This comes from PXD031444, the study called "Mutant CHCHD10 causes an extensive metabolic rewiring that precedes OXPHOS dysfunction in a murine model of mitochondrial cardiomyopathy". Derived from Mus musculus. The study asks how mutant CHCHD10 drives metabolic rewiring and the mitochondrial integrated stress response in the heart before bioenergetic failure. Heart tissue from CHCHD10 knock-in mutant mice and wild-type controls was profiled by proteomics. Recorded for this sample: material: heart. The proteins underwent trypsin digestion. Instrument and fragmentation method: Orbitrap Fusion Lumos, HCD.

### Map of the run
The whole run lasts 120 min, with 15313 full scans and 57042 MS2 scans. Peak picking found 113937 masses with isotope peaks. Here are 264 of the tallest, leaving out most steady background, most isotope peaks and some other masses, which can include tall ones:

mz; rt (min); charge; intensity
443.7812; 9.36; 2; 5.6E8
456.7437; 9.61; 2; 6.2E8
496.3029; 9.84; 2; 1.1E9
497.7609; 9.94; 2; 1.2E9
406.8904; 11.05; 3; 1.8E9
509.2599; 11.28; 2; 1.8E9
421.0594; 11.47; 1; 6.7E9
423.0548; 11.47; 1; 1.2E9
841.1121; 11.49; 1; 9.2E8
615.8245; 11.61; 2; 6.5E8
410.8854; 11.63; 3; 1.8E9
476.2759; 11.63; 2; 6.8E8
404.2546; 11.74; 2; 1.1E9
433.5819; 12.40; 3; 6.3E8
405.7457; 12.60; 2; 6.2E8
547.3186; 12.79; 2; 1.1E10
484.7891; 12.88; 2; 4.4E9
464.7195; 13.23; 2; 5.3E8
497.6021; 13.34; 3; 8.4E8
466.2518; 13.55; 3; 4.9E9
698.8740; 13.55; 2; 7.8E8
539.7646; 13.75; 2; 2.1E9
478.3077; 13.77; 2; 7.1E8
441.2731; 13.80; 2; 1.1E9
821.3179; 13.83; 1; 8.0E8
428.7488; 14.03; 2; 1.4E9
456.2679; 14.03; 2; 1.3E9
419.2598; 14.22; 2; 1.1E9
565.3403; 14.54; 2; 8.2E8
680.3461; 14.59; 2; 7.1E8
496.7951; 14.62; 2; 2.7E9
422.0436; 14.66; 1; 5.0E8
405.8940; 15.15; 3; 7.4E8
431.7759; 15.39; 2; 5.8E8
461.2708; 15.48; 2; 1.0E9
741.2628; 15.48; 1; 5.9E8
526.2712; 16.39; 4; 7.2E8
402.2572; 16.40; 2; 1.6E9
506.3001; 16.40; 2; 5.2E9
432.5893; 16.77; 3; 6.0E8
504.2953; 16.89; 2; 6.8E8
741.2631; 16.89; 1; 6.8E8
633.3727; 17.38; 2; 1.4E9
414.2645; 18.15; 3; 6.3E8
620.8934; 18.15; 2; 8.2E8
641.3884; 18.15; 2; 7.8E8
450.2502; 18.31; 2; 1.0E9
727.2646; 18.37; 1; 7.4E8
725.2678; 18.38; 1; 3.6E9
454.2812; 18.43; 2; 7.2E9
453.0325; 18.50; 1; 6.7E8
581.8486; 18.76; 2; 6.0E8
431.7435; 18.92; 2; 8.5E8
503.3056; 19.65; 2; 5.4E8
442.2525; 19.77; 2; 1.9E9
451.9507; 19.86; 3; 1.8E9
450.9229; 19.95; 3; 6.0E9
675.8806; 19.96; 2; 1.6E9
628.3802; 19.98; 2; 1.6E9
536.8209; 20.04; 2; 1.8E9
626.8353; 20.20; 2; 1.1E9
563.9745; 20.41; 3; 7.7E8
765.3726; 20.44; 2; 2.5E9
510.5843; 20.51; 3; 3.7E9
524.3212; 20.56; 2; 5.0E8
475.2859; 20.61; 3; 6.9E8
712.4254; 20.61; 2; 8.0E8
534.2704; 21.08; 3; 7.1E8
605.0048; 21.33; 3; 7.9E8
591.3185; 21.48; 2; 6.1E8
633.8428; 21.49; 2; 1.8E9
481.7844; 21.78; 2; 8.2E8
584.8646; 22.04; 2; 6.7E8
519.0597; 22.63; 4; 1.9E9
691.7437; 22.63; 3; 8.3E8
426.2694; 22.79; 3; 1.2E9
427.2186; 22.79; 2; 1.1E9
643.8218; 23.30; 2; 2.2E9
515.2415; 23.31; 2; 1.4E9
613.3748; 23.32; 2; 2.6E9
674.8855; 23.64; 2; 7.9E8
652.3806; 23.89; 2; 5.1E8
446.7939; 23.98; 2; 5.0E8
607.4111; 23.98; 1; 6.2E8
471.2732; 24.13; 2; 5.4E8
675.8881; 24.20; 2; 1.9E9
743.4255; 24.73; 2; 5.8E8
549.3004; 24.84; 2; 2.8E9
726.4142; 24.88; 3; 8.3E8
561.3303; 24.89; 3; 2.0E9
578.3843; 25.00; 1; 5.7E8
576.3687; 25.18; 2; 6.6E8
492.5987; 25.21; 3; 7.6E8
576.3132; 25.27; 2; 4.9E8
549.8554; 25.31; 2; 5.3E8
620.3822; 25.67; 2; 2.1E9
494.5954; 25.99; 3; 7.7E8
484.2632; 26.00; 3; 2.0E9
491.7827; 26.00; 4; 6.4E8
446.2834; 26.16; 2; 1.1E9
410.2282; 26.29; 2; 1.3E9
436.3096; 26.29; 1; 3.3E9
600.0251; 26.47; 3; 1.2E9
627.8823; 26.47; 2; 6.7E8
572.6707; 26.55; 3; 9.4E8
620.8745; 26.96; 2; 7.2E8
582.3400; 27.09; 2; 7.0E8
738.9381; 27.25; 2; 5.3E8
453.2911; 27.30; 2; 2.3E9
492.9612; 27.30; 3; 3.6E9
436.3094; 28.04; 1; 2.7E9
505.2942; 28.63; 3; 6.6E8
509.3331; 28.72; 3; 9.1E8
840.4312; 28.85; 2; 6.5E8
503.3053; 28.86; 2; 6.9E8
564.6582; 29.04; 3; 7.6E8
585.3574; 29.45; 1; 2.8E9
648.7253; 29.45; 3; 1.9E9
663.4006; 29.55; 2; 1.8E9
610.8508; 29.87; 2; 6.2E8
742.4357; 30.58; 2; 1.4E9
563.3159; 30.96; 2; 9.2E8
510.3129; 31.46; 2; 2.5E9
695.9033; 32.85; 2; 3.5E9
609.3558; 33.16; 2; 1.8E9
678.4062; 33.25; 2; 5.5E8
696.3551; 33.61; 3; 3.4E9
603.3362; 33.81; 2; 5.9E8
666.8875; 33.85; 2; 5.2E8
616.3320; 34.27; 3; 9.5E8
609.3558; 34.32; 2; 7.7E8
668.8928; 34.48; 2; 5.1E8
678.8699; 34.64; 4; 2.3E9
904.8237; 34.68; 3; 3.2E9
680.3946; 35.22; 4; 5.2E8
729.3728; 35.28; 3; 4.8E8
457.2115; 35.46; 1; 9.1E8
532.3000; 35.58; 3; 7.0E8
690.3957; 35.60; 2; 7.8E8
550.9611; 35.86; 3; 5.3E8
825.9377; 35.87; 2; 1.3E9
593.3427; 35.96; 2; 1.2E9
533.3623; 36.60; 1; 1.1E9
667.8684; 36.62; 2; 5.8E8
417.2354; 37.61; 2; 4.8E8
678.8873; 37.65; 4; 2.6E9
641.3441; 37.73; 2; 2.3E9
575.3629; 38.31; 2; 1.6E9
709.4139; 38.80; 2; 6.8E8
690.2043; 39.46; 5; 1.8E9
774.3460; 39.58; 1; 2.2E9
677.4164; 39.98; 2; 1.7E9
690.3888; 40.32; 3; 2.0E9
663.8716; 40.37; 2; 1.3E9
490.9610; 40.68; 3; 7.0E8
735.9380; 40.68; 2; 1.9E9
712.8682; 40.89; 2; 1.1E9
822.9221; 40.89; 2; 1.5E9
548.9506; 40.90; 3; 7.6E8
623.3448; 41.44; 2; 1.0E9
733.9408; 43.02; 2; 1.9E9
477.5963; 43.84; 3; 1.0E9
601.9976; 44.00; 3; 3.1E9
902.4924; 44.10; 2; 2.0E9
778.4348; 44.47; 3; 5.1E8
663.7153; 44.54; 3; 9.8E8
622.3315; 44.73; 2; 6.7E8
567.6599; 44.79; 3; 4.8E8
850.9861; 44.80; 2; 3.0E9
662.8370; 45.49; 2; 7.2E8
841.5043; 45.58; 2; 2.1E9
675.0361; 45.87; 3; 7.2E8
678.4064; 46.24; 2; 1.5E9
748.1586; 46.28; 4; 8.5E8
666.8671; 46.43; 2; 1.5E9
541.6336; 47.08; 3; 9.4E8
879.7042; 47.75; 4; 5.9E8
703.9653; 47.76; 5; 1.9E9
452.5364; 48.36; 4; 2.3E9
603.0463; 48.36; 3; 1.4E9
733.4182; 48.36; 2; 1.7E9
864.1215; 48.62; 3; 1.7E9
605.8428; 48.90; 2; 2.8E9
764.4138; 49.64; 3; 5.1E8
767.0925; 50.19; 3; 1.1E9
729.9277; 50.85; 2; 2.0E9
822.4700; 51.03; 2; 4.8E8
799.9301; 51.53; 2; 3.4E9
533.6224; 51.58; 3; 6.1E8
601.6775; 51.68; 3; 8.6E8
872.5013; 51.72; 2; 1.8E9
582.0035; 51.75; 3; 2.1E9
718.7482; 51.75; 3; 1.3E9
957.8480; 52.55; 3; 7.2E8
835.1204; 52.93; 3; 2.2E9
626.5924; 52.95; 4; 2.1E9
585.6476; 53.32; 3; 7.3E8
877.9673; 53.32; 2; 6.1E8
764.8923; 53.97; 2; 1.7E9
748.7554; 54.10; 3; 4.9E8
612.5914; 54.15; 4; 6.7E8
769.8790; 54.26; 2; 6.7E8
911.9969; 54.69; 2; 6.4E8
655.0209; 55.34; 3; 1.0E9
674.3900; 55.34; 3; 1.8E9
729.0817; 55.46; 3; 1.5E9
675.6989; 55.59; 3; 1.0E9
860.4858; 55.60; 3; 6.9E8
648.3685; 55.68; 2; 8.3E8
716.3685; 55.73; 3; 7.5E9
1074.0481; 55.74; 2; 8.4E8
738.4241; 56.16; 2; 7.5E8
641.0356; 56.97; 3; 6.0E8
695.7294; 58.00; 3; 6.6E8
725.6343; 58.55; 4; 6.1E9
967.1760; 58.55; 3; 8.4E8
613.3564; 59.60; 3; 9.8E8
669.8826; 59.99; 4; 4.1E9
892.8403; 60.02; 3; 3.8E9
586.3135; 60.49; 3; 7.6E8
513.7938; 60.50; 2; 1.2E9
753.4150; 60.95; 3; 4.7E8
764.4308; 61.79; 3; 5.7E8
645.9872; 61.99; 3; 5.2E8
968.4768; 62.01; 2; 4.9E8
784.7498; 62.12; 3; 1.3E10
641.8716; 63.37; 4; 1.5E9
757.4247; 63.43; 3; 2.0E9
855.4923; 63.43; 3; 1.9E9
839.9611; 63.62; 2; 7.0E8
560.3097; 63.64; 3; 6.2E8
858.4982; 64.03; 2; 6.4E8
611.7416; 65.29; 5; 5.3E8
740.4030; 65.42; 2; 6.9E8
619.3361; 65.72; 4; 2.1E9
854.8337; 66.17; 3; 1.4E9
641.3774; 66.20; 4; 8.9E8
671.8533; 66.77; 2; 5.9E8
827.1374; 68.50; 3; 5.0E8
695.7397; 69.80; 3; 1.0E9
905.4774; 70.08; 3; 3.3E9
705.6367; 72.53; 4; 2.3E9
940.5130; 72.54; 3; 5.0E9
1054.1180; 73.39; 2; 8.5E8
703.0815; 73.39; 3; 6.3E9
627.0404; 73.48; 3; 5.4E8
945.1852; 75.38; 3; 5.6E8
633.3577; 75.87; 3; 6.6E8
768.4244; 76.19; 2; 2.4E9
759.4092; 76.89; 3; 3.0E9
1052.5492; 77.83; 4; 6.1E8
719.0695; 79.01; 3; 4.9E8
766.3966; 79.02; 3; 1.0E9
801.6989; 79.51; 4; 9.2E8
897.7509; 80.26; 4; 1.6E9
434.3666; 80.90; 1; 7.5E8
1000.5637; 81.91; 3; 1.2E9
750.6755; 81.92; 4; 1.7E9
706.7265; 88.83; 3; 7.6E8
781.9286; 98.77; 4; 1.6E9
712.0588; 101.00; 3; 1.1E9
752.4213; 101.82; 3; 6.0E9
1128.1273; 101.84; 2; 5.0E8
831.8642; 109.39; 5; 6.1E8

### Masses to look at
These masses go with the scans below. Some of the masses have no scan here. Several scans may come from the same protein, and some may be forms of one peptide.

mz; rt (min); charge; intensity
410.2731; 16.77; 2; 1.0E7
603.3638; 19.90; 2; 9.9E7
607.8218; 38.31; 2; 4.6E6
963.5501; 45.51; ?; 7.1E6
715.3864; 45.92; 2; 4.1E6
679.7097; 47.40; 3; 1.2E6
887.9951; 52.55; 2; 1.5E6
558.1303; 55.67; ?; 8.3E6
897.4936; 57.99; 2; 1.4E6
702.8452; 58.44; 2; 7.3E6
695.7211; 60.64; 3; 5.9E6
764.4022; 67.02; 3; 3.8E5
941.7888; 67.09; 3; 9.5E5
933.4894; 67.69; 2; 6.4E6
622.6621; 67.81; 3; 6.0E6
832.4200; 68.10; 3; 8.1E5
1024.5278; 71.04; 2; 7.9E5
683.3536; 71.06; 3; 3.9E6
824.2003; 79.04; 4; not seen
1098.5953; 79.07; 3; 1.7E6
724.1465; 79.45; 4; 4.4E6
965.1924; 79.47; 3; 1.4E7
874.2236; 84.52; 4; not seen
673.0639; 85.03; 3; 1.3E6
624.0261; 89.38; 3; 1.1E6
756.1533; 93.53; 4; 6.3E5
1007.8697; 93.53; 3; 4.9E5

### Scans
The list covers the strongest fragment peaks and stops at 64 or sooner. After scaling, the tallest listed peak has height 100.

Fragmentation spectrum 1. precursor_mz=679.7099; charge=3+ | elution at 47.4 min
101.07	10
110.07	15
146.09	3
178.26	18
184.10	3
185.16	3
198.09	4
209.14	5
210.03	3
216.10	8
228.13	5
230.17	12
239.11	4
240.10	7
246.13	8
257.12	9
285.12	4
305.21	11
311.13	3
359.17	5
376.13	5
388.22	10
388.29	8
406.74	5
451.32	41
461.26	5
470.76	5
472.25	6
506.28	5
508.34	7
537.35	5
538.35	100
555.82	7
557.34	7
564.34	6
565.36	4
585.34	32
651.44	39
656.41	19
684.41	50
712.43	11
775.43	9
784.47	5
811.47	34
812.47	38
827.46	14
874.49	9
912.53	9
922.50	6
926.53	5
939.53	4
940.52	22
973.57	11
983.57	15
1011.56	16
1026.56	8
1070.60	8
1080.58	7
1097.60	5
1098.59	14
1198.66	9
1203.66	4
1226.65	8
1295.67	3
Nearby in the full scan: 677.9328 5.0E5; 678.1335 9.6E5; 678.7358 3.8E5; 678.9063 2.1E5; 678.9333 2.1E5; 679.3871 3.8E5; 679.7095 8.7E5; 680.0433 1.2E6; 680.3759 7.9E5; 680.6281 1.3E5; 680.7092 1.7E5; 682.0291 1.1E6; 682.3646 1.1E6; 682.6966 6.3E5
Peptide call: SRDLLVQQASQC[Carbamidomethyl]LSK[TMTpro]
Reliability: 99%
Other contenders: none in contention
Protein: Heterogeneous nuclear ribonucleoprotein U-like protein 2 (Hnrnpul2, Q00PI9)
Fragment matches: 538.35 y2; 684.41 b6; 451.32 y1; 651.44 y3; 812.47 b7; 811.47 y4; 585.34 b5; 940.52 b8; 656.41 a6; 1011.56 b9; 983.57 a9; 1098.59 b10; 305.21 whole tag; 101.07 immonium Q; 1198.66 a11; 912.53 a8; 257.12 internal QQ; 1026.56 y6; 1226.65 b11; 1070.60 a10; 216.10 internal SQ; 1080.58 b10-18; 557.34 a5; 472.25 b4; 506.28 b9^2; 784.47 a7; 461.26 y5-18^2; 228.13 internal VQ; 1097.60 y7; 406.74 b7^2; 376.13 internal SQC[Carbamidomethyl]; 470.76 b8^2; 359.17 b3; 198.09 internal SQ-18; 939.53 y5

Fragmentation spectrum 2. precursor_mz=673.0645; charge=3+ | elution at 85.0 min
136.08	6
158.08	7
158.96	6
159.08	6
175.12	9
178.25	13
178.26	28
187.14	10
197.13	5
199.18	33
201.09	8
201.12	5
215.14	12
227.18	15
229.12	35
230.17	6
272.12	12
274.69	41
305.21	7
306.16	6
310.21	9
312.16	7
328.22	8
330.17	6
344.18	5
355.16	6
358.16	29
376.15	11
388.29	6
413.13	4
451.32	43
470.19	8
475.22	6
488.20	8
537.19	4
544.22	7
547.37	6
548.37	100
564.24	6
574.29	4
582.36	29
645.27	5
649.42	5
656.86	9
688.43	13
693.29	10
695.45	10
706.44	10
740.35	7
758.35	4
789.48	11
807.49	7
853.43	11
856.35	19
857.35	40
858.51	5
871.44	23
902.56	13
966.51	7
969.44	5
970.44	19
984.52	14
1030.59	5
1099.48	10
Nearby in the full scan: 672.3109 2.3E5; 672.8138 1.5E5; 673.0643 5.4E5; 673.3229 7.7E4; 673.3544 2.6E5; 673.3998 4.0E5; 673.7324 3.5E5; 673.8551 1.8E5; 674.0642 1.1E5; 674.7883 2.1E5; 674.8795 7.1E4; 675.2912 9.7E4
Peptide call: IITLEEGDLILTGTPK[TMTpro]
Reliability: 99%
Other contenders: none in contention
Protein: Oxaloacetate tautomerase FAHD1, mitochondrial (Fahd1, Q8R0F8)
Fragment matches: 548.37 y2; 451.32 y1; 274.69 y2^2; 229.12 internal DL; 199.18 a2; 871.44 b8; 227.18 b2; 984.52 b9; 688.43 y4-18; 902.56 y6-18; 215.14 internal IT; 853.43 b8-18; 789.48 y5-18; 187.14 internal IT-28; 706.44 y4; 310.21 b3-18; 328.22 b3; 305.21 whole tag; 807.49 y5; 966.51 b9-18; 159.08 internal TG; 201.12 internal DL-28; 649.42 y3; 197.13 internal IT-18; 344.18 internal TLE

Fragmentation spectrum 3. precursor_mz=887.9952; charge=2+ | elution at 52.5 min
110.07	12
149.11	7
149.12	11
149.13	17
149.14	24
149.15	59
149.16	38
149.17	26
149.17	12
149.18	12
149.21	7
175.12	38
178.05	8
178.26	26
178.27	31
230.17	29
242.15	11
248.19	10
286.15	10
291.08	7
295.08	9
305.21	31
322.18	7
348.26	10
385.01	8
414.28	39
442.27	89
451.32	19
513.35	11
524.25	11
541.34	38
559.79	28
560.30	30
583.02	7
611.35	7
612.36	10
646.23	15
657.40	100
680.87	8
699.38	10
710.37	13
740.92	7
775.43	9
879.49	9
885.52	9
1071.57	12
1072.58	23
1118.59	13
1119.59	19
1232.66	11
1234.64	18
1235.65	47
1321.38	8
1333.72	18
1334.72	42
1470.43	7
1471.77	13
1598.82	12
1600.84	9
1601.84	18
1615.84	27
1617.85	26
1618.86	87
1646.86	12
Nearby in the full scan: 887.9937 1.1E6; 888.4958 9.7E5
Peptide call: [TMTpro]-HVYGELDLQIQR
Reliability: 99%
Other contenders: none in contention
Protein: Coagulation factor XIII A chain (F13a1, Q8BH61)
Fragment matches: 657.40 y5; 442.27 b1; 414.28 a1; 175.12 y1; 541.34 b2; 305.21 whole tag; 560.30 b7^2+i; 559.79 b7^2; 1234.64 y10; 1333.72 y11; 1118.59 b7; 110.07 immonium H; 513.35 a2; 286.15 y2-17; 885.52 y7

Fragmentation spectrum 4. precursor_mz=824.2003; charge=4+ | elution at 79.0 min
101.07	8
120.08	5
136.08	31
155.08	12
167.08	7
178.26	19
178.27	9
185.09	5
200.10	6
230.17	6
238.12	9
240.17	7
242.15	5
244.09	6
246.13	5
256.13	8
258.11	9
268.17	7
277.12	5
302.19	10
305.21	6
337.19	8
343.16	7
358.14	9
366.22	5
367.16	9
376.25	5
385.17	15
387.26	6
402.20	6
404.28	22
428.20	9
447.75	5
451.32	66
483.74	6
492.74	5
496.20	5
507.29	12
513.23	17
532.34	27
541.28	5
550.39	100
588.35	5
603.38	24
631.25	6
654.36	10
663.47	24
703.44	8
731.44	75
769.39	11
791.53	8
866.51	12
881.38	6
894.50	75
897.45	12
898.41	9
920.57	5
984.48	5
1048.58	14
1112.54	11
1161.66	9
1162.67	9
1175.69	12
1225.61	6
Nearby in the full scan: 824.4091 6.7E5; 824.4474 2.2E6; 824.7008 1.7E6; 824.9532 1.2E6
Peptide call: [TMTpro]-VQAQYPGIC[Carbamidomethyl]INNEVVEPSAEQIVK[TMTpro]
Reliability: 99%
Other contenders: none in contention
Protein: Histamine N-methyltransferase (Hnmt, Q91VF2)
Fragment matches: 550.39 y2; 894.50 b5; 731.44 b4; 451.32 y1; 136.08 immonium Y; 532.34 b2; 663.47 y3; 603.38 b3; 404.28 b1; 513.23 internal PSAEQ; 385.17 internal EPSA; 1048.58 b7; 155.08 internal PG; 1175.69 y8; 866.51 a5; 358.14 internal NNE; 1162.67 b8+i; 1161.66 b8; 258.11 internal EQ; 428.20 internal PGIC[Carbamidomethyl]; 238.12 internal PSA-18; 256.13 internal PSA; 703.44 a4; 101.07 immonium Q; 791.53 y4; 268.17 internal PGI; 167.08 internal PS-18; 343.16 internal NEV; 244.09 internal NE; 305.21 whole tag; 200.10 internal QA; 242.15 internal QI; 541.28 internal PGIC[Carbamidomethyl]I; 920.57 y5; 588.35 y8^2; 185.09 internal PS

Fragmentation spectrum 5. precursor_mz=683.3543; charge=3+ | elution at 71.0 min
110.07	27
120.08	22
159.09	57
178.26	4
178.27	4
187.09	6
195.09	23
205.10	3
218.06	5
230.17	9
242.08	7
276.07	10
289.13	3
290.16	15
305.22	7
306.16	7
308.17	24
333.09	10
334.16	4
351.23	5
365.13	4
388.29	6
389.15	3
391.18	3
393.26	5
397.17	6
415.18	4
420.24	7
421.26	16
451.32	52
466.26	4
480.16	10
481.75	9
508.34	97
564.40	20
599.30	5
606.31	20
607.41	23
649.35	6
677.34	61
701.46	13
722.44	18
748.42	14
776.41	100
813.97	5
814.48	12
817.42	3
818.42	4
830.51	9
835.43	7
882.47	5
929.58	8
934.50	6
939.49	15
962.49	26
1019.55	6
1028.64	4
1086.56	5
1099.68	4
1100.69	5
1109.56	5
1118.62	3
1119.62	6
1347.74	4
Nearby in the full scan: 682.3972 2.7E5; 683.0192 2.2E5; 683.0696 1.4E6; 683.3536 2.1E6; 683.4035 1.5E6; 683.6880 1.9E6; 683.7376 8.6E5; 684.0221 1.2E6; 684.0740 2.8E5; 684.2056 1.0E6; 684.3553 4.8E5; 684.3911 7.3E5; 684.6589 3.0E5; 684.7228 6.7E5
Peptide call: [TMTpro]-DGEAVWFGC[Carbamidomethyl]DVGK[TMTpro]
Reliability: 99%
Other contenders: none in contention
Protein: Bleomycin hydrolase (Blmh, Q8R016)
Fragment matches: 776.41 b5; 508.34 y2; 677.34 b4; 159.09 immonium W; 451.32 y1; 962.49 b6; 607.41 y3; 120.08 immonium F; 606.31 b3; 722.44 y4; 939.49 y6; 748.42 a5; 276.07 internal C[Carbamidomethyl]D; 480.16 internal FGC[Carbamidomethyl]D; 333.09 internal GC[Carbamidomethyl]D; 305.22 whole tag; 306.16 internal WF-28; 420.24 b1; 934.50 a6; 649.35 a4; 218.06 internal GC[Carbamidomethyl]; 882.47 y5; 1109.56 b7; 1086.56 y7; 334.16 internal WF; 365.13 internal FGC[Carbamidomethyl]; 391.18 internal WFG; 205.10 internal FG

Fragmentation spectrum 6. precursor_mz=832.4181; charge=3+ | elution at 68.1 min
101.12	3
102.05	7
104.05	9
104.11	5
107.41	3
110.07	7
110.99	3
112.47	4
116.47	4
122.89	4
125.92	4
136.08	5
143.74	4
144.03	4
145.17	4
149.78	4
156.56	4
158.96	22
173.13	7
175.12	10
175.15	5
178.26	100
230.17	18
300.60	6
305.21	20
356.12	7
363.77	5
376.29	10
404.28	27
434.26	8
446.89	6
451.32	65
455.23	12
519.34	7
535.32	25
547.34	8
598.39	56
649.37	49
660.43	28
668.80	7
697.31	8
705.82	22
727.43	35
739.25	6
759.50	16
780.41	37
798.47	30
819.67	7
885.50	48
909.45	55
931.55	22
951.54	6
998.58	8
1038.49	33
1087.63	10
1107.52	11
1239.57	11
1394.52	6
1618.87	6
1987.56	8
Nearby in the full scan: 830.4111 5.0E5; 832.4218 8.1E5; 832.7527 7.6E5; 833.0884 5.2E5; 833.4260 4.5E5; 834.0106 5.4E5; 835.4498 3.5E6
Peptide call: [TMTpro]-VMNMEESNNGSLSAEFK[TMTpro]
Reliability: 99%
Other contenders: none in contention
Protein: Signal transducer and activator of transcription 3 (Stat3, P42227)
Fragment matches: 451.32 y1; 598.39 y2; 909.45 b5; 649.37 b3; 885.50 y5; 780.41 b4; 727.43 y3; 1038.49 b6; 798.47 y4; 404.28 b1; 535.32 b2; 305.21 whole tag; 1239.57 b8; 1107.52 b7-18; 376.29 a1; 104.05 immonium M; 998.58 y6; 102.05 immonium E

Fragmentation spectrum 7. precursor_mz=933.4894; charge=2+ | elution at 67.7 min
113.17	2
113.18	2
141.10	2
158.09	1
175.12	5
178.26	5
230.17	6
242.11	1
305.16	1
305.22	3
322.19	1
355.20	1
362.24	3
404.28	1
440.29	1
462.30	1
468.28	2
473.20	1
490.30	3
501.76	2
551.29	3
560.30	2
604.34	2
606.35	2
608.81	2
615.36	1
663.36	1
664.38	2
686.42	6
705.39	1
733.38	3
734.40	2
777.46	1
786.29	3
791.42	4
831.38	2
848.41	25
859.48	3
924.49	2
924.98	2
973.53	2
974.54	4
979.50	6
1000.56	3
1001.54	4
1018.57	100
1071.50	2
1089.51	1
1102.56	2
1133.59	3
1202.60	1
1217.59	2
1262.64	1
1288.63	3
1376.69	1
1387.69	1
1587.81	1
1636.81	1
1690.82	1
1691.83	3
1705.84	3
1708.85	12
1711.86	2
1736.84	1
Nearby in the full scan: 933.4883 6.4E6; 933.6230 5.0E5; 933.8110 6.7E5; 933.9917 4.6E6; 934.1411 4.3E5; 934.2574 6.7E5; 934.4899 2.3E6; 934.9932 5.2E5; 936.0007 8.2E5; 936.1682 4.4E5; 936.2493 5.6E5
Peptide call: [TMTpro]-GQNEDPGSLLTQFR
Reliability: 99%
Other contenders: none in contention
Protein: Amino acid transporter heavy chain SLC3A2 (Slc3a2, P10852)
Fragment matches: 1018.57 y9; 848.41 b5; 175.12 y1; 1001.54 y9-17; 733.38 b4; 1000.56 y9-18; 1133.59 y10; 362.24 b1; 490.30 b2; 551.29 y4; 1691.83 b13; 305.22 whole tag; 924.49 precursor-18^2; 1071.50 b8-18; 924.98 precursor-17^2; 604.34 b3; 664.38 y5; 468.28 internal PGSLL; 831.38 b5-17; 1262.64 y11; 355.20 internal PGSL; 1089.51 b8; 1376.69 y12; 242.11 internal PGS; 158.09 y1-17; 462.30 a2; 705.39 a4; 305.16 y2-17; 1202.60 b9; 322.19 y2; 777.46 y6
Probably co-isolated: [TMTpro]-VSNGAGSM[Oxidation]SVSLVADENPFAQGALR, 3+, precursor 933.15. Ions: 615.36 y6; 859.48 y8; 973.53 y9; 1102.56 y10; 1217.59 y11; 1288.63 y12; 1387.69 y13; 1587.81 y15

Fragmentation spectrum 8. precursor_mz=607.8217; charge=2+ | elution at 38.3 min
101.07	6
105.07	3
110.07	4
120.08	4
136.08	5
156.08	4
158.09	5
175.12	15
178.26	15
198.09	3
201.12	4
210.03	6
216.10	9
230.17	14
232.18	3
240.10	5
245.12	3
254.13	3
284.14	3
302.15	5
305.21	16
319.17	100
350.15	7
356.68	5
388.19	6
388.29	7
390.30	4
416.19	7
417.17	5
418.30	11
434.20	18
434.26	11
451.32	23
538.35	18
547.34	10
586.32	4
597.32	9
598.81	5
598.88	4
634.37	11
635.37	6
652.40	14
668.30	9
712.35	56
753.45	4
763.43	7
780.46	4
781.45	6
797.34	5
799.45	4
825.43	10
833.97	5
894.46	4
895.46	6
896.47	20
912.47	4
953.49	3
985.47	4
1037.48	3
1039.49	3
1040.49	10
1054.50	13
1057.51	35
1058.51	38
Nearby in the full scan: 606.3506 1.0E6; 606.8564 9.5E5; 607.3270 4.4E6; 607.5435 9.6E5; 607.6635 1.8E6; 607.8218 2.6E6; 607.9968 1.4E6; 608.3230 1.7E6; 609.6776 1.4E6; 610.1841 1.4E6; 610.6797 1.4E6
Peptide call: [TMTpro]-LESFN[Deamidated]GSR
Reliability: 99%
Other contenders: none in contention
Protein: BRISC and BRCA1-A complex member 1 (Babam1, Q3UI43)
Fragment matches: 319.17 y3; 896.47 b5; 434.20 y4; 305.21 whole tag; 175.12 y1; 634.37 b3; 418.30 b1; 547.34 b2; 668.30 y6; 763.43 b4-18; 416.19 y4-18; 781.45 b4; 417.17 y4-17; 797.34 y7; 302.15 y3-17; 158.09 y1-17; 598.81 precursor-18^2; 753.45 a4; 120.08 immonium F; 390.30 a1; 953.49 b6; 245.12 y2-17

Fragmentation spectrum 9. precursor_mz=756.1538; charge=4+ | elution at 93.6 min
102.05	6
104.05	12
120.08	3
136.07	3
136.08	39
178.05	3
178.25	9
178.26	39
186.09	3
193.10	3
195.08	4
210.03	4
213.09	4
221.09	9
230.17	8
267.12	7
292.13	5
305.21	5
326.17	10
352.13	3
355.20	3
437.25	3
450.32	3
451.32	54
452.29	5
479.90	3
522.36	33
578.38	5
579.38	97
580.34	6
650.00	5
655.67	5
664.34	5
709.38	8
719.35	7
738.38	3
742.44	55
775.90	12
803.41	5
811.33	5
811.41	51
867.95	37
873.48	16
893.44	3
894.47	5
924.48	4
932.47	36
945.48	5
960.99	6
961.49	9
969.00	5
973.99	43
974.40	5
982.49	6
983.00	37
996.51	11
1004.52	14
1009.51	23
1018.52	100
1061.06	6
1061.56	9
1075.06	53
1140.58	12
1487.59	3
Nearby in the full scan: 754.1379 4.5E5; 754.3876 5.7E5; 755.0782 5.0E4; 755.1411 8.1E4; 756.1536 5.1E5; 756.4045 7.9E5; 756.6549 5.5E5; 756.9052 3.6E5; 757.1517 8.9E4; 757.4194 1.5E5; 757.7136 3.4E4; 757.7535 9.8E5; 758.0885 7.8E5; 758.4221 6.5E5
Peptide call: [TMTpro]-FQEGQEEERLALETALMYGAK[TMTpro]
Reliability: 99%
Other contenders: none in contention
Protein: Coagulation factor XIII A chain (F13a1, Q8BH61)
Fragment matches: 1018.52 b15^2; 579.38 y3; 742.44 y4; 451.32 y1; 1075.06 b16^2; 811.41 b11^2; 973.99 b14-18^2; 136.08 immonium Y; 867.95 b12^2; 983.00 b14^2; 932.47 b13^2; 522.36 y2; 1009.51 b15-18^2; 873.48 y5; 775.90 b10^2; 1140.58 b17^2; 104.05 immonium M; 221.09 internal YG; 709.38 b3; 719.35 b9^2; 580.34 b2; 102.05 immonium E; 452.29 b1; 292.13 internal YGA; 305.21 whole tag; 894.47 b5; 186.09 internal GQ; 120.08 immonium F; 193.10 internal YG-28; 352.13 internal MYG; 437.25 y5^2

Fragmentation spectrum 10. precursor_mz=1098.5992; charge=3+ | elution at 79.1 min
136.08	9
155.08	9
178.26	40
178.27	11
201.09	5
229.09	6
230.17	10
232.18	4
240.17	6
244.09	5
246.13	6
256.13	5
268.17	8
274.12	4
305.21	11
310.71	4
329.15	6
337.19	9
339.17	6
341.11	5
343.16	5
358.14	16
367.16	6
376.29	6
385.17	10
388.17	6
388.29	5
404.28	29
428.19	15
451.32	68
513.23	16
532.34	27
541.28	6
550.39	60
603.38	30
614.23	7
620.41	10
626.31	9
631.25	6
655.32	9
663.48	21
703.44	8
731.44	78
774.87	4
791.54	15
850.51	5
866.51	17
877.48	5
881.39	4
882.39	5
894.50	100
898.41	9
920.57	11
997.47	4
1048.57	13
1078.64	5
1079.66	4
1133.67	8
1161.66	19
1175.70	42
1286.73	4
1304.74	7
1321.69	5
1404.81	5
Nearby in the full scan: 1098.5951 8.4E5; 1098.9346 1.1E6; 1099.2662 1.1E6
The same neutral mass as scan 4, in a different charge state and at about the same time. The peaks in common include that scan's b7, b8, y1, y2, y3, y4, y5 and y8.
Peptide call: [TMTpro]-VQAQYPGIC[Carbamidomethyl]INNEVVEPSAEQIVK[TMTpro]
Reliability: 99%
Other contenders: none in contention
Protein: Histamine N-methyltransferase (Hnmt, Q91VF2)
Fragment matches: 894.50 b5; 731.44 b4; 451.32 y1; 550.39 y2; 1175.70 y8; 603.38 b3; 404.28 b1; 532.34 b2; 663.48 y3; 1161.66 b8; 866.51 a5; 513.23 internal PSAEQ; 358.14 internal NNE; 428.19 internal PGIC[Carbamidomethyl]; 791.54 y4; 1048.57 b7; 305.21 whole tag; 920.57 y5; 385.17 internal EPSA; 626.31 internal PSAEQI; 155.08 internal PG; 136.08 immonium Y; 655.32 internal PGIC[Carbamidomethyl]IN; 268.17 internal PGI; 703.44 a4; 1304.74 y9; 541.28 internal PGIC[Carbamidomethyl]I; 388.17 internal C[Carbamidomethyl]IN; 246.13 internal IC[Carbamidomethyl]-28; 229.09 internal NN; 329.15 internal AEQ; 376.29 a1; 201.09 internal AE; 877.48 b5-17; 1321.69 b9; 256.13 internal PSA; 343.16 internal NEV; 244.09 internal NE; 1078.64 y7; 1286.73 y9-18; 274.12 internal IC[Carbamidomethyl]

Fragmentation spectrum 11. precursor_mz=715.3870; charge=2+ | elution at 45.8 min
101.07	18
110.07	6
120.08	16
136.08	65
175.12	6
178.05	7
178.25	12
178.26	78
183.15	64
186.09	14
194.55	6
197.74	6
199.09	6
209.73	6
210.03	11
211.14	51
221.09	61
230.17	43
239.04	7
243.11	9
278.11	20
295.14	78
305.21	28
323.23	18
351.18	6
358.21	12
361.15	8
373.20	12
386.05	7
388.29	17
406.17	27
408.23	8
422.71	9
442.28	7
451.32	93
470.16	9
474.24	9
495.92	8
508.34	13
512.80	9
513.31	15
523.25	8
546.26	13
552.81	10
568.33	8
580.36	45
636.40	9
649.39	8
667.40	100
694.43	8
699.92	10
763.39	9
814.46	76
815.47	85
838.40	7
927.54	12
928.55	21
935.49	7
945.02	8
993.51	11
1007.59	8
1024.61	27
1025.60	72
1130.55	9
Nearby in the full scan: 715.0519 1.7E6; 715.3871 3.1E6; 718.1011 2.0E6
Peptide call: YGGQPLFSEK[TMTpro]
Reliability: 99%
Other contenders: none in contention
Protein: Heterogeneous nuclear ribonucleoprotein U-like protein 2 (Hnrnpul2, Q00PI9)
Fragment matches: 667.40 y3; 451.32 y1; 814.46 y4; 136.08 immonium Y; 221.09 b2; 580.36 y2; 305.21 whole tag; 1024.61 y6; 406.17 b4; 278.11 b3; 101.07 immonium Q; 120.08 immonium F; 358.21 internal PLF; 927.54 y5; 512.80 y6^2; 243.11 internal GGQ; 649.39 y3-18

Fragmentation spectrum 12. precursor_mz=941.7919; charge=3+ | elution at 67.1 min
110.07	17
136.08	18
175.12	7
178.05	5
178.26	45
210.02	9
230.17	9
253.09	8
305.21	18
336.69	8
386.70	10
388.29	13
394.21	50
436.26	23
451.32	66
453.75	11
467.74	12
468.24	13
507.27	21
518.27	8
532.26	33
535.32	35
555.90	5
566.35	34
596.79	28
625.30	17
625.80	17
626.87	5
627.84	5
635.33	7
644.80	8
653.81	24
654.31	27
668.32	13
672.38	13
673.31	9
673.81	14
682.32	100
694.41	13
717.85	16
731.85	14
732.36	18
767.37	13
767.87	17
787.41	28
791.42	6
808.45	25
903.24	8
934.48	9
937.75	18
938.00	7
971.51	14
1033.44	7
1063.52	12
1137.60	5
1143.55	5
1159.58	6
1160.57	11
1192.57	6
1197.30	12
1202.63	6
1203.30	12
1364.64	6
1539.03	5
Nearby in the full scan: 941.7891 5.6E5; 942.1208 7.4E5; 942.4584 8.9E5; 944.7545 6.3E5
Peptide call: [TMTpro]-MVHDFEEGGGVAMGMYNQDK[TMTpro]
Reliability: 90%
Other contenders: none in contention
Protein: Isocitrate dehydrogenase [NADP] cytoplasmic (Idh1, O88844)
Fragment matches: 682.32 b10^2; 451.32 y1; 394.21 b4^2; 535.32 b2; 566.35 y2; 532.26 b6^2; 787.41 b4; 596.79 b7^2; 654.31 b9^2+i; 808.45 y4; 653.81 b9^2; 436.26 b1; 305.21 whole tag; 136.08 immonium Y; 732.36 b11^2+i; 110.07 immonium H; 625.80 b8^2+i; 625.30 b8^2; 767.87 b12^2+i; 731.85 b11^2; 673.81 b10-18^2+i; 971.51 y5; 694.41 y3; 672.38 b3; 468.24 b5^2+i; 767.37 b12^2; 467.74 b5^2; 1063.52 b6; 673.31 b10-18^2; 934.48 b5; 644.80 b9-18^2; 253.09 internal HD; 336.69 b3^2; 1192.57 b7; 1159.58 y7; 791.42 y4-17

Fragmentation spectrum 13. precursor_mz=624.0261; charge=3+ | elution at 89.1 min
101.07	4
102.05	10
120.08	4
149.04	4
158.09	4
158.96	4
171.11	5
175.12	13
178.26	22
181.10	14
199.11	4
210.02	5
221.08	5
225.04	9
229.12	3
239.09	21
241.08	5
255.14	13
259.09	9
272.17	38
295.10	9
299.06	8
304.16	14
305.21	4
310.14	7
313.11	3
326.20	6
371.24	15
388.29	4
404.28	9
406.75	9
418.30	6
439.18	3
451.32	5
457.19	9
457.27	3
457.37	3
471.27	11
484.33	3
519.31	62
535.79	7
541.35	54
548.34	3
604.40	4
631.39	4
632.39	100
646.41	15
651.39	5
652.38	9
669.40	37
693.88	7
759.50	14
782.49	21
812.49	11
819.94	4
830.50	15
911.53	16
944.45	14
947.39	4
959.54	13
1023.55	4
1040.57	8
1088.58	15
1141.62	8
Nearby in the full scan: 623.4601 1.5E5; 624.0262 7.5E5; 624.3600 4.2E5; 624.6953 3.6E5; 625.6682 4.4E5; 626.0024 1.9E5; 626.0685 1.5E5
Peptide call: [TMTpro]-VDLPTEELQGLVPR
Reliability: 99%
Other contenders: none in contention
Protein: Coagulation factor XIII A chain (F13a1, Q8BH61)
Fragment matches: 632.39 b3; 519.31 b2; 541.35 y5; 272.17 y2; 669.40 y6; 782.49 y7; 911.53 y8; 1088.58 b7; 371.24 y3; 830.50 b5; 181.10 internal PT-18; 255.14 y2-17; 175.12 y1; 959.54 b6; 812.49 b5-18; 102.05 immonium E; 652.38 y6-17; 259.09 internal EE; 404.28 b1; 457.19 internal PTEE; 1040.57 y9; 1141.62 y10; 241.08 internal EE-18; 171.11 internal GL; 101.07 immonium Q; 199.11 internal PT; 604.40 a3; 158.09 y1-17; 305.21 whole tag; 1023.55 y9-17; 229.12 internal DL; 484.33 y4

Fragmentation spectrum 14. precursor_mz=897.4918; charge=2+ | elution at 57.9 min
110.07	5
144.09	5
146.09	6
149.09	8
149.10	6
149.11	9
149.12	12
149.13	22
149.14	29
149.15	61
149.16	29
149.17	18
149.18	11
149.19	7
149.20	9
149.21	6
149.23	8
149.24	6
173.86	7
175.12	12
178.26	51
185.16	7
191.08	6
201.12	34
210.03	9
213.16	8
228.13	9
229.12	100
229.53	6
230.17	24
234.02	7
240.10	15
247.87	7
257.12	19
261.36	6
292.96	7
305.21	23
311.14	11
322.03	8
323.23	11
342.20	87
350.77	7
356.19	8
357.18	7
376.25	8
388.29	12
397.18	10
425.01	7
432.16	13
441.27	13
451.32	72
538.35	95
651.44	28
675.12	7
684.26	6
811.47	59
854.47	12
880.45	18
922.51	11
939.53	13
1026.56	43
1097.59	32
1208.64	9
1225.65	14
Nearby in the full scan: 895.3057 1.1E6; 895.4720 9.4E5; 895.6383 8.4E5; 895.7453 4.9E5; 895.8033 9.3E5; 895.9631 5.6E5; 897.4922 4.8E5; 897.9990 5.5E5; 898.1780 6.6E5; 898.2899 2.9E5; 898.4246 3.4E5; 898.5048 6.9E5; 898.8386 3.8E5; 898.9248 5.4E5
Relative to scan 1, the neutral mass is about 243.14 Da lighter. Shared peaks include scan 1's y1, y2, y3, y4, y5, y6 and y7. Shifted by that mass: scan 1's b4 to 229.12 (b2 here), b5 to 342.20 (b3 here), b6 to 441.27 (b4 here).
Peptide call: DLLVQQASQC[Carbamidomethyl]LSK[TMTpro]
Reliability: 99%
Other contenders: none in contention
Protein: Heterogeneous nuclear ribonucleoprotein U-like protein 2 (Hnrnpul2, Q00PI9)
Fragment matches: 229.12 b2; 538.35 y2; 342.20 b3; 451.32 y1; 811.47 y4; 1026.56 y6; 201.12 a2; 1097.59 y7; 651.44 y3; 305.21 whole tag; 257.12 internal QQ; 1225.65 y8; 441.27 b4; 939.53 y5; 228.13 internal VQ; 356.19 internal VQQ; 213.16 internal LV; 185.16 internal LV-28

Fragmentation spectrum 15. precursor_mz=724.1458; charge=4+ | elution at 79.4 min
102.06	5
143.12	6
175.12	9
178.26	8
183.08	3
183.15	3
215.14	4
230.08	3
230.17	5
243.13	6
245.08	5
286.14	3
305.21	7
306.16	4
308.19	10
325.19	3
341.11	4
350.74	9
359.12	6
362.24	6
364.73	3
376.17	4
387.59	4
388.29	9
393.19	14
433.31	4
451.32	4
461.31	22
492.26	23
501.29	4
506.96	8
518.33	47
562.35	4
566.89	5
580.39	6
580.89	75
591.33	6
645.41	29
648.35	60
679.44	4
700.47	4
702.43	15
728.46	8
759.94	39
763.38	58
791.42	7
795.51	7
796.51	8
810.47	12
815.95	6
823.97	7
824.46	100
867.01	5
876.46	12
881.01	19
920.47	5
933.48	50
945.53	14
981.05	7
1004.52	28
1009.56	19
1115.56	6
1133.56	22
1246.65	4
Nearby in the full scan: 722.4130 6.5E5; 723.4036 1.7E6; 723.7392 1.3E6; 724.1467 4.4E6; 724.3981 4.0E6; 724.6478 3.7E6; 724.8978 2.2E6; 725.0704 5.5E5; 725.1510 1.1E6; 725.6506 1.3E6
Peptide call: [TMTpro]-GVGPIK[TMTpro]ENDEIEAGIDGVVSMR
Reliability: 99%
Other contenders: none in contention
Protein: Oxaloacetate tautomerase FAHD1, mitochondrial (Fahd1, Q8R0F8)
Fragment matches: 824.46 b10^2; 580.89 b6^2; 648.35 y6; 763.38 y7; 933.48 y9; 518.33 b3; 759.94 b9^2; 645.41 b7^2; 1004.52 y10; 492.26 y4; 1133.56 y11; 461.31 b2; 1009.56 b14^2; 881.01 b11^2; 702.43 b8^2; 945.53 b12^2; 393.19 y3; 876.46 y8; 175.12 y1; 728.46 b5; 981.05 b13^2; 791.42 internal K[TMTpro]END; 305.21 whole tag; 359.12 internal END; 591.33 y5; 362.24 b1; 243.13 internal EI; 815.95 b10-17^2; 1115.56 y11-18; 245.08 internal DE; 102.06 immonium E; 376.17 y3-17; 341.11 internal END-18; 306.16 y2; 433.31 a2; 562.35 internal K[TMTpro]E; 1246.65 y12; 215.14 internal EI-28; 700.47 a5; 286.14 internal GID; 230.08 internal ND

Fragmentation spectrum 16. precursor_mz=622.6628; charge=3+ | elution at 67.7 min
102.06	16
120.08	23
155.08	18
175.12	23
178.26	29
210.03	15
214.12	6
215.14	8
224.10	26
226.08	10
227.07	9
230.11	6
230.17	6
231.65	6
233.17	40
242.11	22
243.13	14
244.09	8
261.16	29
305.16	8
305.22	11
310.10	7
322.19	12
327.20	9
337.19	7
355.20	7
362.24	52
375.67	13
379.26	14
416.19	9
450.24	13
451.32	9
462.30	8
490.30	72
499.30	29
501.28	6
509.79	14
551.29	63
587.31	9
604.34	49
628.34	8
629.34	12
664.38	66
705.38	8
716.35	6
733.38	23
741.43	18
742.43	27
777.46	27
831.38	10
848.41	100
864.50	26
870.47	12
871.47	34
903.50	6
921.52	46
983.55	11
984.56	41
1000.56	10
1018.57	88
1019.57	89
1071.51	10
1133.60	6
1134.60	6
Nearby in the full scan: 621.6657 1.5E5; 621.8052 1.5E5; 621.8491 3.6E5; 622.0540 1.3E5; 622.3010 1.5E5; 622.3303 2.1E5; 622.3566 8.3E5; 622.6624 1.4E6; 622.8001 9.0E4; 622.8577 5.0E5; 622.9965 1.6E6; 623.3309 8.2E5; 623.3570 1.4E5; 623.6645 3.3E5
The same neutral mass as scan 7, at another charge and at about the same time. Recurring here: scan 7's b5, y1, y2, y4, y5, y6, y9 and y10.
Peptide call: [TMTpro]-GQNEDPGSLLTQFR
Reliability: 99%
Other contenders: none in contention
Protein: Amino acid transporter heavy chain SLC3A2 (Slc3a2, P10852)
Fragment matches: 848.41 b5; 1019.57 y9+i; 1018.57 y9; 490.30 b2; 664.38 y5; 551.29 y4; 362.24 b1; 604.34 b3; 921.52 y8; 777.46 y6; 224.10 internal PGS-18; 864.50 y7; 175.12 y1; 120.08 immonium F; 733.38 b4; 242.11 internal PGS; 155.08 internal PG; 102.06 immonium E; 509.79 y9^2; 450.24 y3; 322.19 y2; 305.22 whole tag; 1000.56 y9-18; 831.38 b5-17; 1071.51 b8-18; 226.08 internal NE-18; 587.31 b3-17; 215.14 internal LT; 462.30 a2; 305.16 y2-17; 244.09 internal NE; 705.38 a4; 355.20 internal PGSL; 230.11 internal TQ; 716.35 b4-17; 1134.60 y10+i; 903.50 y8-18; 1133.60 y10

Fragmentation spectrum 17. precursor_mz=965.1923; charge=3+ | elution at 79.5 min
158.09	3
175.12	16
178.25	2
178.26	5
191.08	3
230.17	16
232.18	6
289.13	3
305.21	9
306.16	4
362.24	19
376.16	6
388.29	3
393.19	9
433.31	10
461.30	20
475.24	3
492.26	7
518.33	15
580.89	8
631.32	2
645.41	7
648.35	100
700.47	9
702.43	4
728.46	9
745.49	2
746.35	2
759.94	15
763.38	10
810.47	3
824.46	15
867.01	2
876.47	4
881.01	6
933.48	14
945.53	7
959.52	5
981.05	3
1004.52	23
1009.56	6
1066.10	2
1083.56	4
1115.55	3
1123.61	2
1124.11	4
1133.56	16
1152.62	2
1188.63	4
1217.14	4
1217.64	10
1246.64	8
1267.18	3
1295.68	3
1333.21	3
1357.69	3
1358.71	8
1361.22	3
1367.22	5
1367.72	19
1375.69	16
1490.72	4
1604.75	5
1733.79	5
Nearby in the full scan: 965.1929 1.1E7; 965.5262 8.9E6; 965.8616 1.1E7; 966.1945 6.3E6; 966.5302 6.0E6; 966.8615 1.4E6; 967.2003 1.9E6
Same neutral mass as scan 15, at another charge and at about the same time. Shared peaks include that scan's y4, y6, y7, y8, y9, y10, y11 and y12.
Peptide call: [TMTpro]-GVGPIK[TMTpro]ENDEIEAGIDGVVSMR
Reliability: 99%
Other contenders: none in contention
Protein: Oxaloacetate tautomerase FAHD1, mitochondrial (Fahd1, Q8R0F8)
Fragment matches: 648.35 y6; 1004.52 y10; 461.30 b2; 362.24 b1; 1133.56 y11; 1375.69 y13; 175.12 y1; 759.94 b9^2; 824.46 b10^2; 518.33 b3; 933.48 y9; 763.38 y7; 433.31 a2; 1217.64 y20^2+i; 393.19 y3; 728.46 b5; 700.47 a5; 305.21 whole tag; 1246.64 y12; 580.89 b6^2; 492.26 y4; 945.53 b12^2; 645.41 b7^2; 376.16 y3-17; 1009.56 b14^2; 881.01 b11^2; 959.52 precursor-17^3; 1604.75 y15; 1733.79 y16; 1124.11 b16^2+i; 702.43 b8^2; 1490.72 y14; 1217.14 y20^2; 1188.63 y19^2; 876.47 y8; 306.16 y2; 1083.56 y17^2; 1115.55 y11-18; 289.13 y2-17; 1357.69 y13-18; 981.05 b13^2; 158.09 y1-17; 475.24 y4-17; 631.32 y6-17; 1123.61 b16^2; 1066.10 b15^2; 746.35 y7-17

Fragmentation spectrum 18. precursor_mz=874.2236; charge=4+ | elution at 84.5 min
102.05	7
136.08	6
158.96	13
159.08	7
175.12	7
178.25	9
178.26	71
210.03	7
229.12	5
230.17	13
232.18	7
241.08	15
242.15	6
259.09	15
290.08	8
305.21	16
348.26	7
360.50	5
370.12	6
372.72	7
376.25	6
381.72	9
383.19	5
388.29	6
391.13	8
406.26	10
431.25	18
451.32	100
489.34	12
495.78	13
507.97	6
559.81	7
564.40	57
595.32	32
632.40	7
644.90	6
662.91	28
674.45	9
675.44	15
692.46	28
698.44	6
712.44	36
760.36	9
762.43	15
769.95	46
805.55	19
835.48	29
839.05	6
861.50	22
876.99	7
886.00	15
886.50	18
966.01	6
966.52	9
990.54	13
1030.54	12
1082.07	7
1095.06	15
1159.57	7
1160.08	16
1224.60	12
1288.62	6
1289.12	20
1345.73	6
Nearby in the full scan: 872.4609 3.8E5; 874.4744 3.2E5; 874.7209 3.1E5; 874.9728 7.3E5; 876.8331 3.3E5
Peptide call: [TMTpro]-AITSNTK[TMTpro]VDMTC[Carbamidomethyl]EEEEELLQLK[TMTpro]
Reliability: 99%
Other contenders: none in contention
Protein: Peptidyl-prolyl cis-trans isomerase FKBP8 (Fkbp8, O35465)
Fragment matches: 451.32 y1; 564.40 y2; 769.95 b9^2; 712.44 b8^2; 835.48 b10^2; 692.46 y3; 662.91 b7^2; 805.55 y4; 886.50 b11^2+i; 305.21 whole tag; 1160.08 b15^2+i; 241.08 internal EE-18; 259.09 internal EE; 675.44 y3-17; 886.00 b11^2; 1095.06 b14^2; 489.34 b2; 1030.54 b13^2; 674.45 y3-18; 966.52 b12^2+i; 290.08 internal C[Carbamidomethyl]E; 391.13 internal TC[Carbamidomethyl]E; 876.99 b11-18^2; 1159.57 b15^2; 102.05 immonium E; 348.26 a1; 1288.62 b17^2; 242.15 internal LQ; 966.01 b12^2; 376.25 b1

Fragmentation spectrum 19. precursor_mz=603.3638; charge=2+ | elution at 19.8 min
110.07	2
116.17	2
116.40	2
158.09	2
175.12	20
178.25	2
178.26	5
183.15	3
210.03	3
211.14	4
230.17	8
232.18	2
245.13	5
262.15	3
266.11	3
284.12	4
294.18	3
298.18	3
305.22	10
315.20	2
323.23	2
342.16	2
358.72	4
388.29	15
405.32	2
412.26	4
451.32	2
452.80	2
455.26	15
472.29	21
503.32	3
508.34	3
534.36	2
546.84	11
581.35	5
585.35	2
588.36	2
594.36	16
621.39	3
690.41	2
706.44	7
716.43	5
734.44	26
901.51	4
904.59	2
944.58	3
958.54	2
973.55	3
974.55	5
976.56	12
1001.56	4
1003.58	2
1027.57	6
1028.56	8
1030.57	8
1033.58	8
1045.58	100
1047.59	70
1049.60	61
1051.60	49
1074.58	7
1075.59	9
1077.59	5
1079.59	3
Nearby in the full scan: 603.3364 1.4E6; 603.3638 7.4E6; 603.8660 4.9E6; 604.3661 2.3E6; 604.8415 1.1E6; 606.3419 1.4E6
Peptide call: [Acetyl]-ASTK[TMTpro]PLSR
Reliability: 99%
Other contenders: none in contention
Protein: Oxaloacetate tautomerase FAHD1, mitochondrial (Fahd1, Q8R0F8)
Fragment matches: 734.44 b4; 472.29 y4; 175.12 y1; 594.36 precursor-18^2; 455.26 y4-17; 546.84 y7^2; 305.22 whole tag; 706.44 a4; 245.13 y2-17; 716.43 b4-18; 284.12 b3-18; 358.72 b4-18^2; 503.32 y6^2; 262.15 y2; 944.58 b6; 298.18 internal PLS; 621.39 internal STK[TMTpro]; 904.59 y5; 452.80 y5^2; 158.09 y1-17

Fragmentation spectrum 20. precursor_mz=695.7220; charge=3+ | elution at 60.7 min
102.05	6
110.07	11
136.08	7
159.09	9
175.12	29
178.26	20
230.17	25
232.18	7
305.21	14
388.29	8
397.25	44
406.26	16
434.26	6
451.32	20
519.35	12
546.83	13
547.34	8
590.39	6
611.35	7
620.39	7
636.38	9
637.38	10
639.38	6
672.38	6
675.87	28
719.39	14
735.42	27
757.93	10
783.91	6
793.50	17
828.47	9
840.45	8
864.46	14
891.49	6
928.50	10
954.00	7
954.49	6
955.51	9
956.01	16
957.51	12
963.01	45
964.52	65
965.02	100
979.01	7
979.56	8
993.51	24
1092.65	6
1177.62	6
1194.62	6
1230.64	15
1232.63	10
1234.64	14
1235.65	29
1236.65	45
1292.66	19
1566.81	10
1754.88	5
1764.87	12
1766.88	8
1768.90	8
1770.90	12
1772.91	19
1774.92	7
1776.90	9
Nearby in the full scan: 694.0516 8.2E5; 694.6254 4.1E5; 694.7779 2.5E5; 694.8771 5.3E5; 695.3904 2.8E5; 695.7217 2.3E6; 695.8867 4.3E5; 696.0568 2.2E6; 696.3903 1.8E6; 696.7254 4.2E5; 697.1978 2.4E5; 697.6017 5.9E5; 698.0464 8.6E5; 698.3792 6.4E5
Peptide call: [TMTpro]-TLTDEELADWK[TMTpro]R
Reliability: 99%
Other contenders: none in contention
Protein: Signal transducer and activator of transcription 3 (Stat3, P42227)
Fragment matches: 397.25 y3^2; 175.12 y1; 675.87 y8^2; 735.42 b4; 993.51 b6; 1292.66 b9; 793.50 y3; 406.26 b1; 864.46 b5; 305.21 whole tag; 546.83 y6^2; 519.35 b2; 1566.81 y10; 159.09 immonium W; 840.45 y11^2; 979.56 y5; 611.35 y7^2; 620.39 b3; 590.39 y2-17; 1092.65 y6; 1177.62 b8; 783.91 y10^2; 102.05 immonium E
Probably co-isolated: [TMTpro]-EEGVPTLWR, 2+, precursor 695.89. Ions: 672.38 y5; 719.39 b4; 828.47 y7; 957.51 y8

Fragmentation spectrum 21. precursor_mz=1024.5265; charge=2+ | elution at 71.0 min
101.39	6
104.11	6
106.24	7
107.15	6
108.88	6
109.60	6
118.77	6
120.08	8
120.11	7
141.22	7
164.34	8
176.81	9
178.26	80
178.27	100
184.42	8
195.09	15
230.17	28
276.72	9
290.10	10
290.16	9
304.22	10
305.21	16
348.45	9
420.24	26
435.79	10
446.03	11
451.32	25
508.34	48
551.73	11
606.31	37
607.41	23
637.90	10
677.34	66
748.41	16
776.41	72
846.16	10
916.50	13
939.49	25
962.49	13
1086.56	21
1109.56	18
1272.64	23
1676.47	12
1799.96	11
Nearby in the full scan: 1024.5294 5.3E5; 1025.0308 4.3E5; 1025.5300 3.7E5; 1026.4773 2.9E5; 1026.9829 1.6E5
Same neutral mass as scan 5, at another charge and at about the same time. Recurring here: scan 5's b5, b6, b7, y1, y2, y3, y6 and y7.
Peptide call: [TMTpro]-DGEAVWFGC[Carbamidomethyl]DVGK[TMTpro]
Reliability: 99%
Other contenders: none in contention
Protein: Bleomycin hydrolase (Blmh, Q8R016)
Fragment matches: 776.41 b5; 677.34 b4; 508.34 y2; 606.31 b3; 420.24 b1; 939.49 y6; 451.32 y1; 1272.64 y8; 607.41 y3; 1086.56 y7; 1109.56 b7; 748.41 a5; 305.21 whole tag; 962.49 b6; 120.08 immonium F

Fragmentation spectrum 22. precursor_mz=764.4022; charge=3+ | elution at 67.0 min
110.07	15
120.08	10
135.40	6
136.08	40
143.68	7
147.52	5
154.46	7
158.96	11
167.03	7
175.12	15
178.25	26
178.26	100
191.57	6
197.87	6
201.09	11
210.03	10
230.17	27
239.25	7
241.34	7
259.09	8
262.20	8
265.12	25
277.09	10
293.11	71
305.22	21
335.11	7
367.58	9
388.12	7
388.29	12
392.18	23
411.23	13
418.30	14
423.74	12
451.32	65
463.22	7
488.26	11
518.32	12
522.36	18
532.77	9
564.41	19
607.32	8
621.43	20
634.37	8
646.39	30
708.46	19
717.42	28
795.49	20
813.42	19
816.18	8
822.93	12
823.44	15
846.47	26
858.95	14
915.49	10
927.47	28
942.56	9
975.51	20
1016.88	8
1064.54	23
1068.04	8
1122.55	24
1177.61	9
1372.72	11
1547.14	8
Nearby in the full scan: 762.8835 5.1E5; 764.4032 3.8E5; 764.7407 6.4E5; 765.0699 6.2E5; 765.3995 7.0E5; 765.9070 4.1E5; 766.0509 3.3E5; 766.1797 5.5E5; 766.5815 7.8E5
Peptide call: YEVALAGPALELHNC[Carbamidomethyl]MAK[TMTpro]
Reliability: 99%
Other contenders: none in contention
Protein: BRISC and BRCA1-A complex member 1 (Babam1, Q3UI43)
Fragment matches: 293.11 b2; 451.32 y1; 136.08 immonium Y; 927.47 y5; 265.12 a2; 1064.54 y6; 392.18 b3; 305.22 whole tag; 813.42 y4; 522.36 y2; 110.07 immonium H; 823.44 y12^2+i; 411.23 internal PALE; 822.93 y12^2; 1177.61 y7; 532.77 y6^2; 463.22 b4

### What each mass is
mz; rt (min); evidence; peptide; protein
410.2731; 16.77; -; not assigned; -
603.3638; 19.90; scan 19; [Acetyl]-ASTK[TMTpro]PLSR; Fahd1
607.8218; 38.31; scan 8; [TMTpro]-LESFN[Deamidated]GSR; Babam1
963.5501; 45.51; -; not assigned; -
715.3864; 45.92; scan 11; YGGQPLFSEK[TMTpro]; Hnrnpul2
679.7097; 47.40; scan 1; SRDLLVQQASQC[Carbamidomethyl]LSK[TMTpro]; Hnrnpul2
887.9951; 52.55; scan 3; [TMTpro]-HVYGELDLQIQR; F13a1
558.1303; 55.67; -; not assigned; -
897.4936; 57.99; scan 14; DLLVQQASQC[Carbamidomethyl]LSK[TMTpro]; Hnrnpul2
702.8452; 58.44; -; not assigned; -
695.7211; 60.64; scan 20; [TMTpro]-TLTDEELADWK[TMTpro]R; Stat3
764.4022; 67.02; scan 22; YEVALAGPALELHNC[Carbamidomethyl]MAK[TMTpro]; Babam1
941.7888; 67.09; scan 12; [TMTpro]-MVHDFEEGGGVAMGMYNQDK[TMTpro]; Idh1
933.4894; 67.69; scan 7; [TMTpro]-GQNEDPGSLLTQFR; Slc3a2
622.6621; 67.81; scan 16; [TMTpro]-GQNEDPGSLLTQFR; Slc3a2
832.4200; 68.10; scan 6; [TMTpro]-VMNMEESNNGSLSAEFK[TMTpro]; Stat3
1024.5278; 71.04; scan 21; [TMTpro]-DGEAVWFGC[Carbamidomethyl]DVGK[TMTpro]; Blmh
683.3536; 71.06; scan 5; [TMTpro]-DGEAVWFGC[Carbamidomethyl]DVGK[TMTpro]; Blmh
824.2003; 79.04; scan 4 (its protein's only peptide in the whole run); [TMTpro]-VQAQYPGIC[Carbamidomethyl]INNEVVEPSAEQIVK[TMTpro]; Hnmt (rests on one peptide)
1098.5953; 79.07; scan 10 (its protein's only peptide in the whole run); [TMTpro]-VQAQYPGIC[Carbamidomethyl]INNEVVEPSAEQIVK[TMTpro]; Hnmt (rests on one peptide)
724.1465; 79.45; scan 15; [TMTpro]-GVGPIK[TMTpro]ENDEIEAGIDGVVSMR; Fahd1
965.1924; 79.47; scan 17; [TMTpro]-GVGPIK[TMTpro]ENDEIEAGIDGVVSMR; Fahd1
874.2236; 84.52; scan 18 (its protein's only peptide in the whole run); [TMTpro]-AITSNTK[TMTpro]VDMTC[Carbamidomethyl]EEEEELLQLK[TMTpro]; Fkbp8 (rests on one peptide)
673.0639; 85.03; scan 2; IITLEEGDLILTGTPK[TMTpro]; Fahd1
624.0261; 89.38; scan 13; [TMTpro]-VDLPTEELQGLVPR; F13a1
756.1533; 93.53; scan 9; [TMTpro]-FQEGQEEERLALETALMYGAK[TMTpro]; F13a1
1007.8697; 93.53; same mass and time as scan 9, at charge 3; [TMTpro]-FQEGQEEERLALETALMYGAK[TMTpro]; F13a1

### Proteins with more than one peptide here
- Scans 1, 11 and 14: 3 peptides of Heterogeneous nuclear ribonucleoprotein U-like protein 2 (Hnrnpul2, Q00PI9). These scans cover residues 262-271 and 505-519 of its 745 residues.
- Scans 2, 15, 17 and 19: 3 peptides of Oxaloacetate tautomerase FAHD1, mitochondrial (Fahd1, Q8R0F8). These scans cover residues 2-9 and 176-213 of its 221 residues.
- Scans 3, 9 and 13: 3 peptides of Coagulation factor XIII A chain (F13a1, Q8BH61). These scans cover residues 25-38, 484-504 and 717-728 of its 732 residues.
- Scans 6 and 20: 2 peptides of Signal transducer and activator of transcription 3 (Stat3, P42227). These scans cover residues 234-245 and 393-409 of its 770 residues.
- Scans 8 and 22: 2 peptides of BRISC and BRCA1-A complex member 1 (Babam1, Q3UI43). These scans cover residues 114-121 and 284-301 of its 333 residues.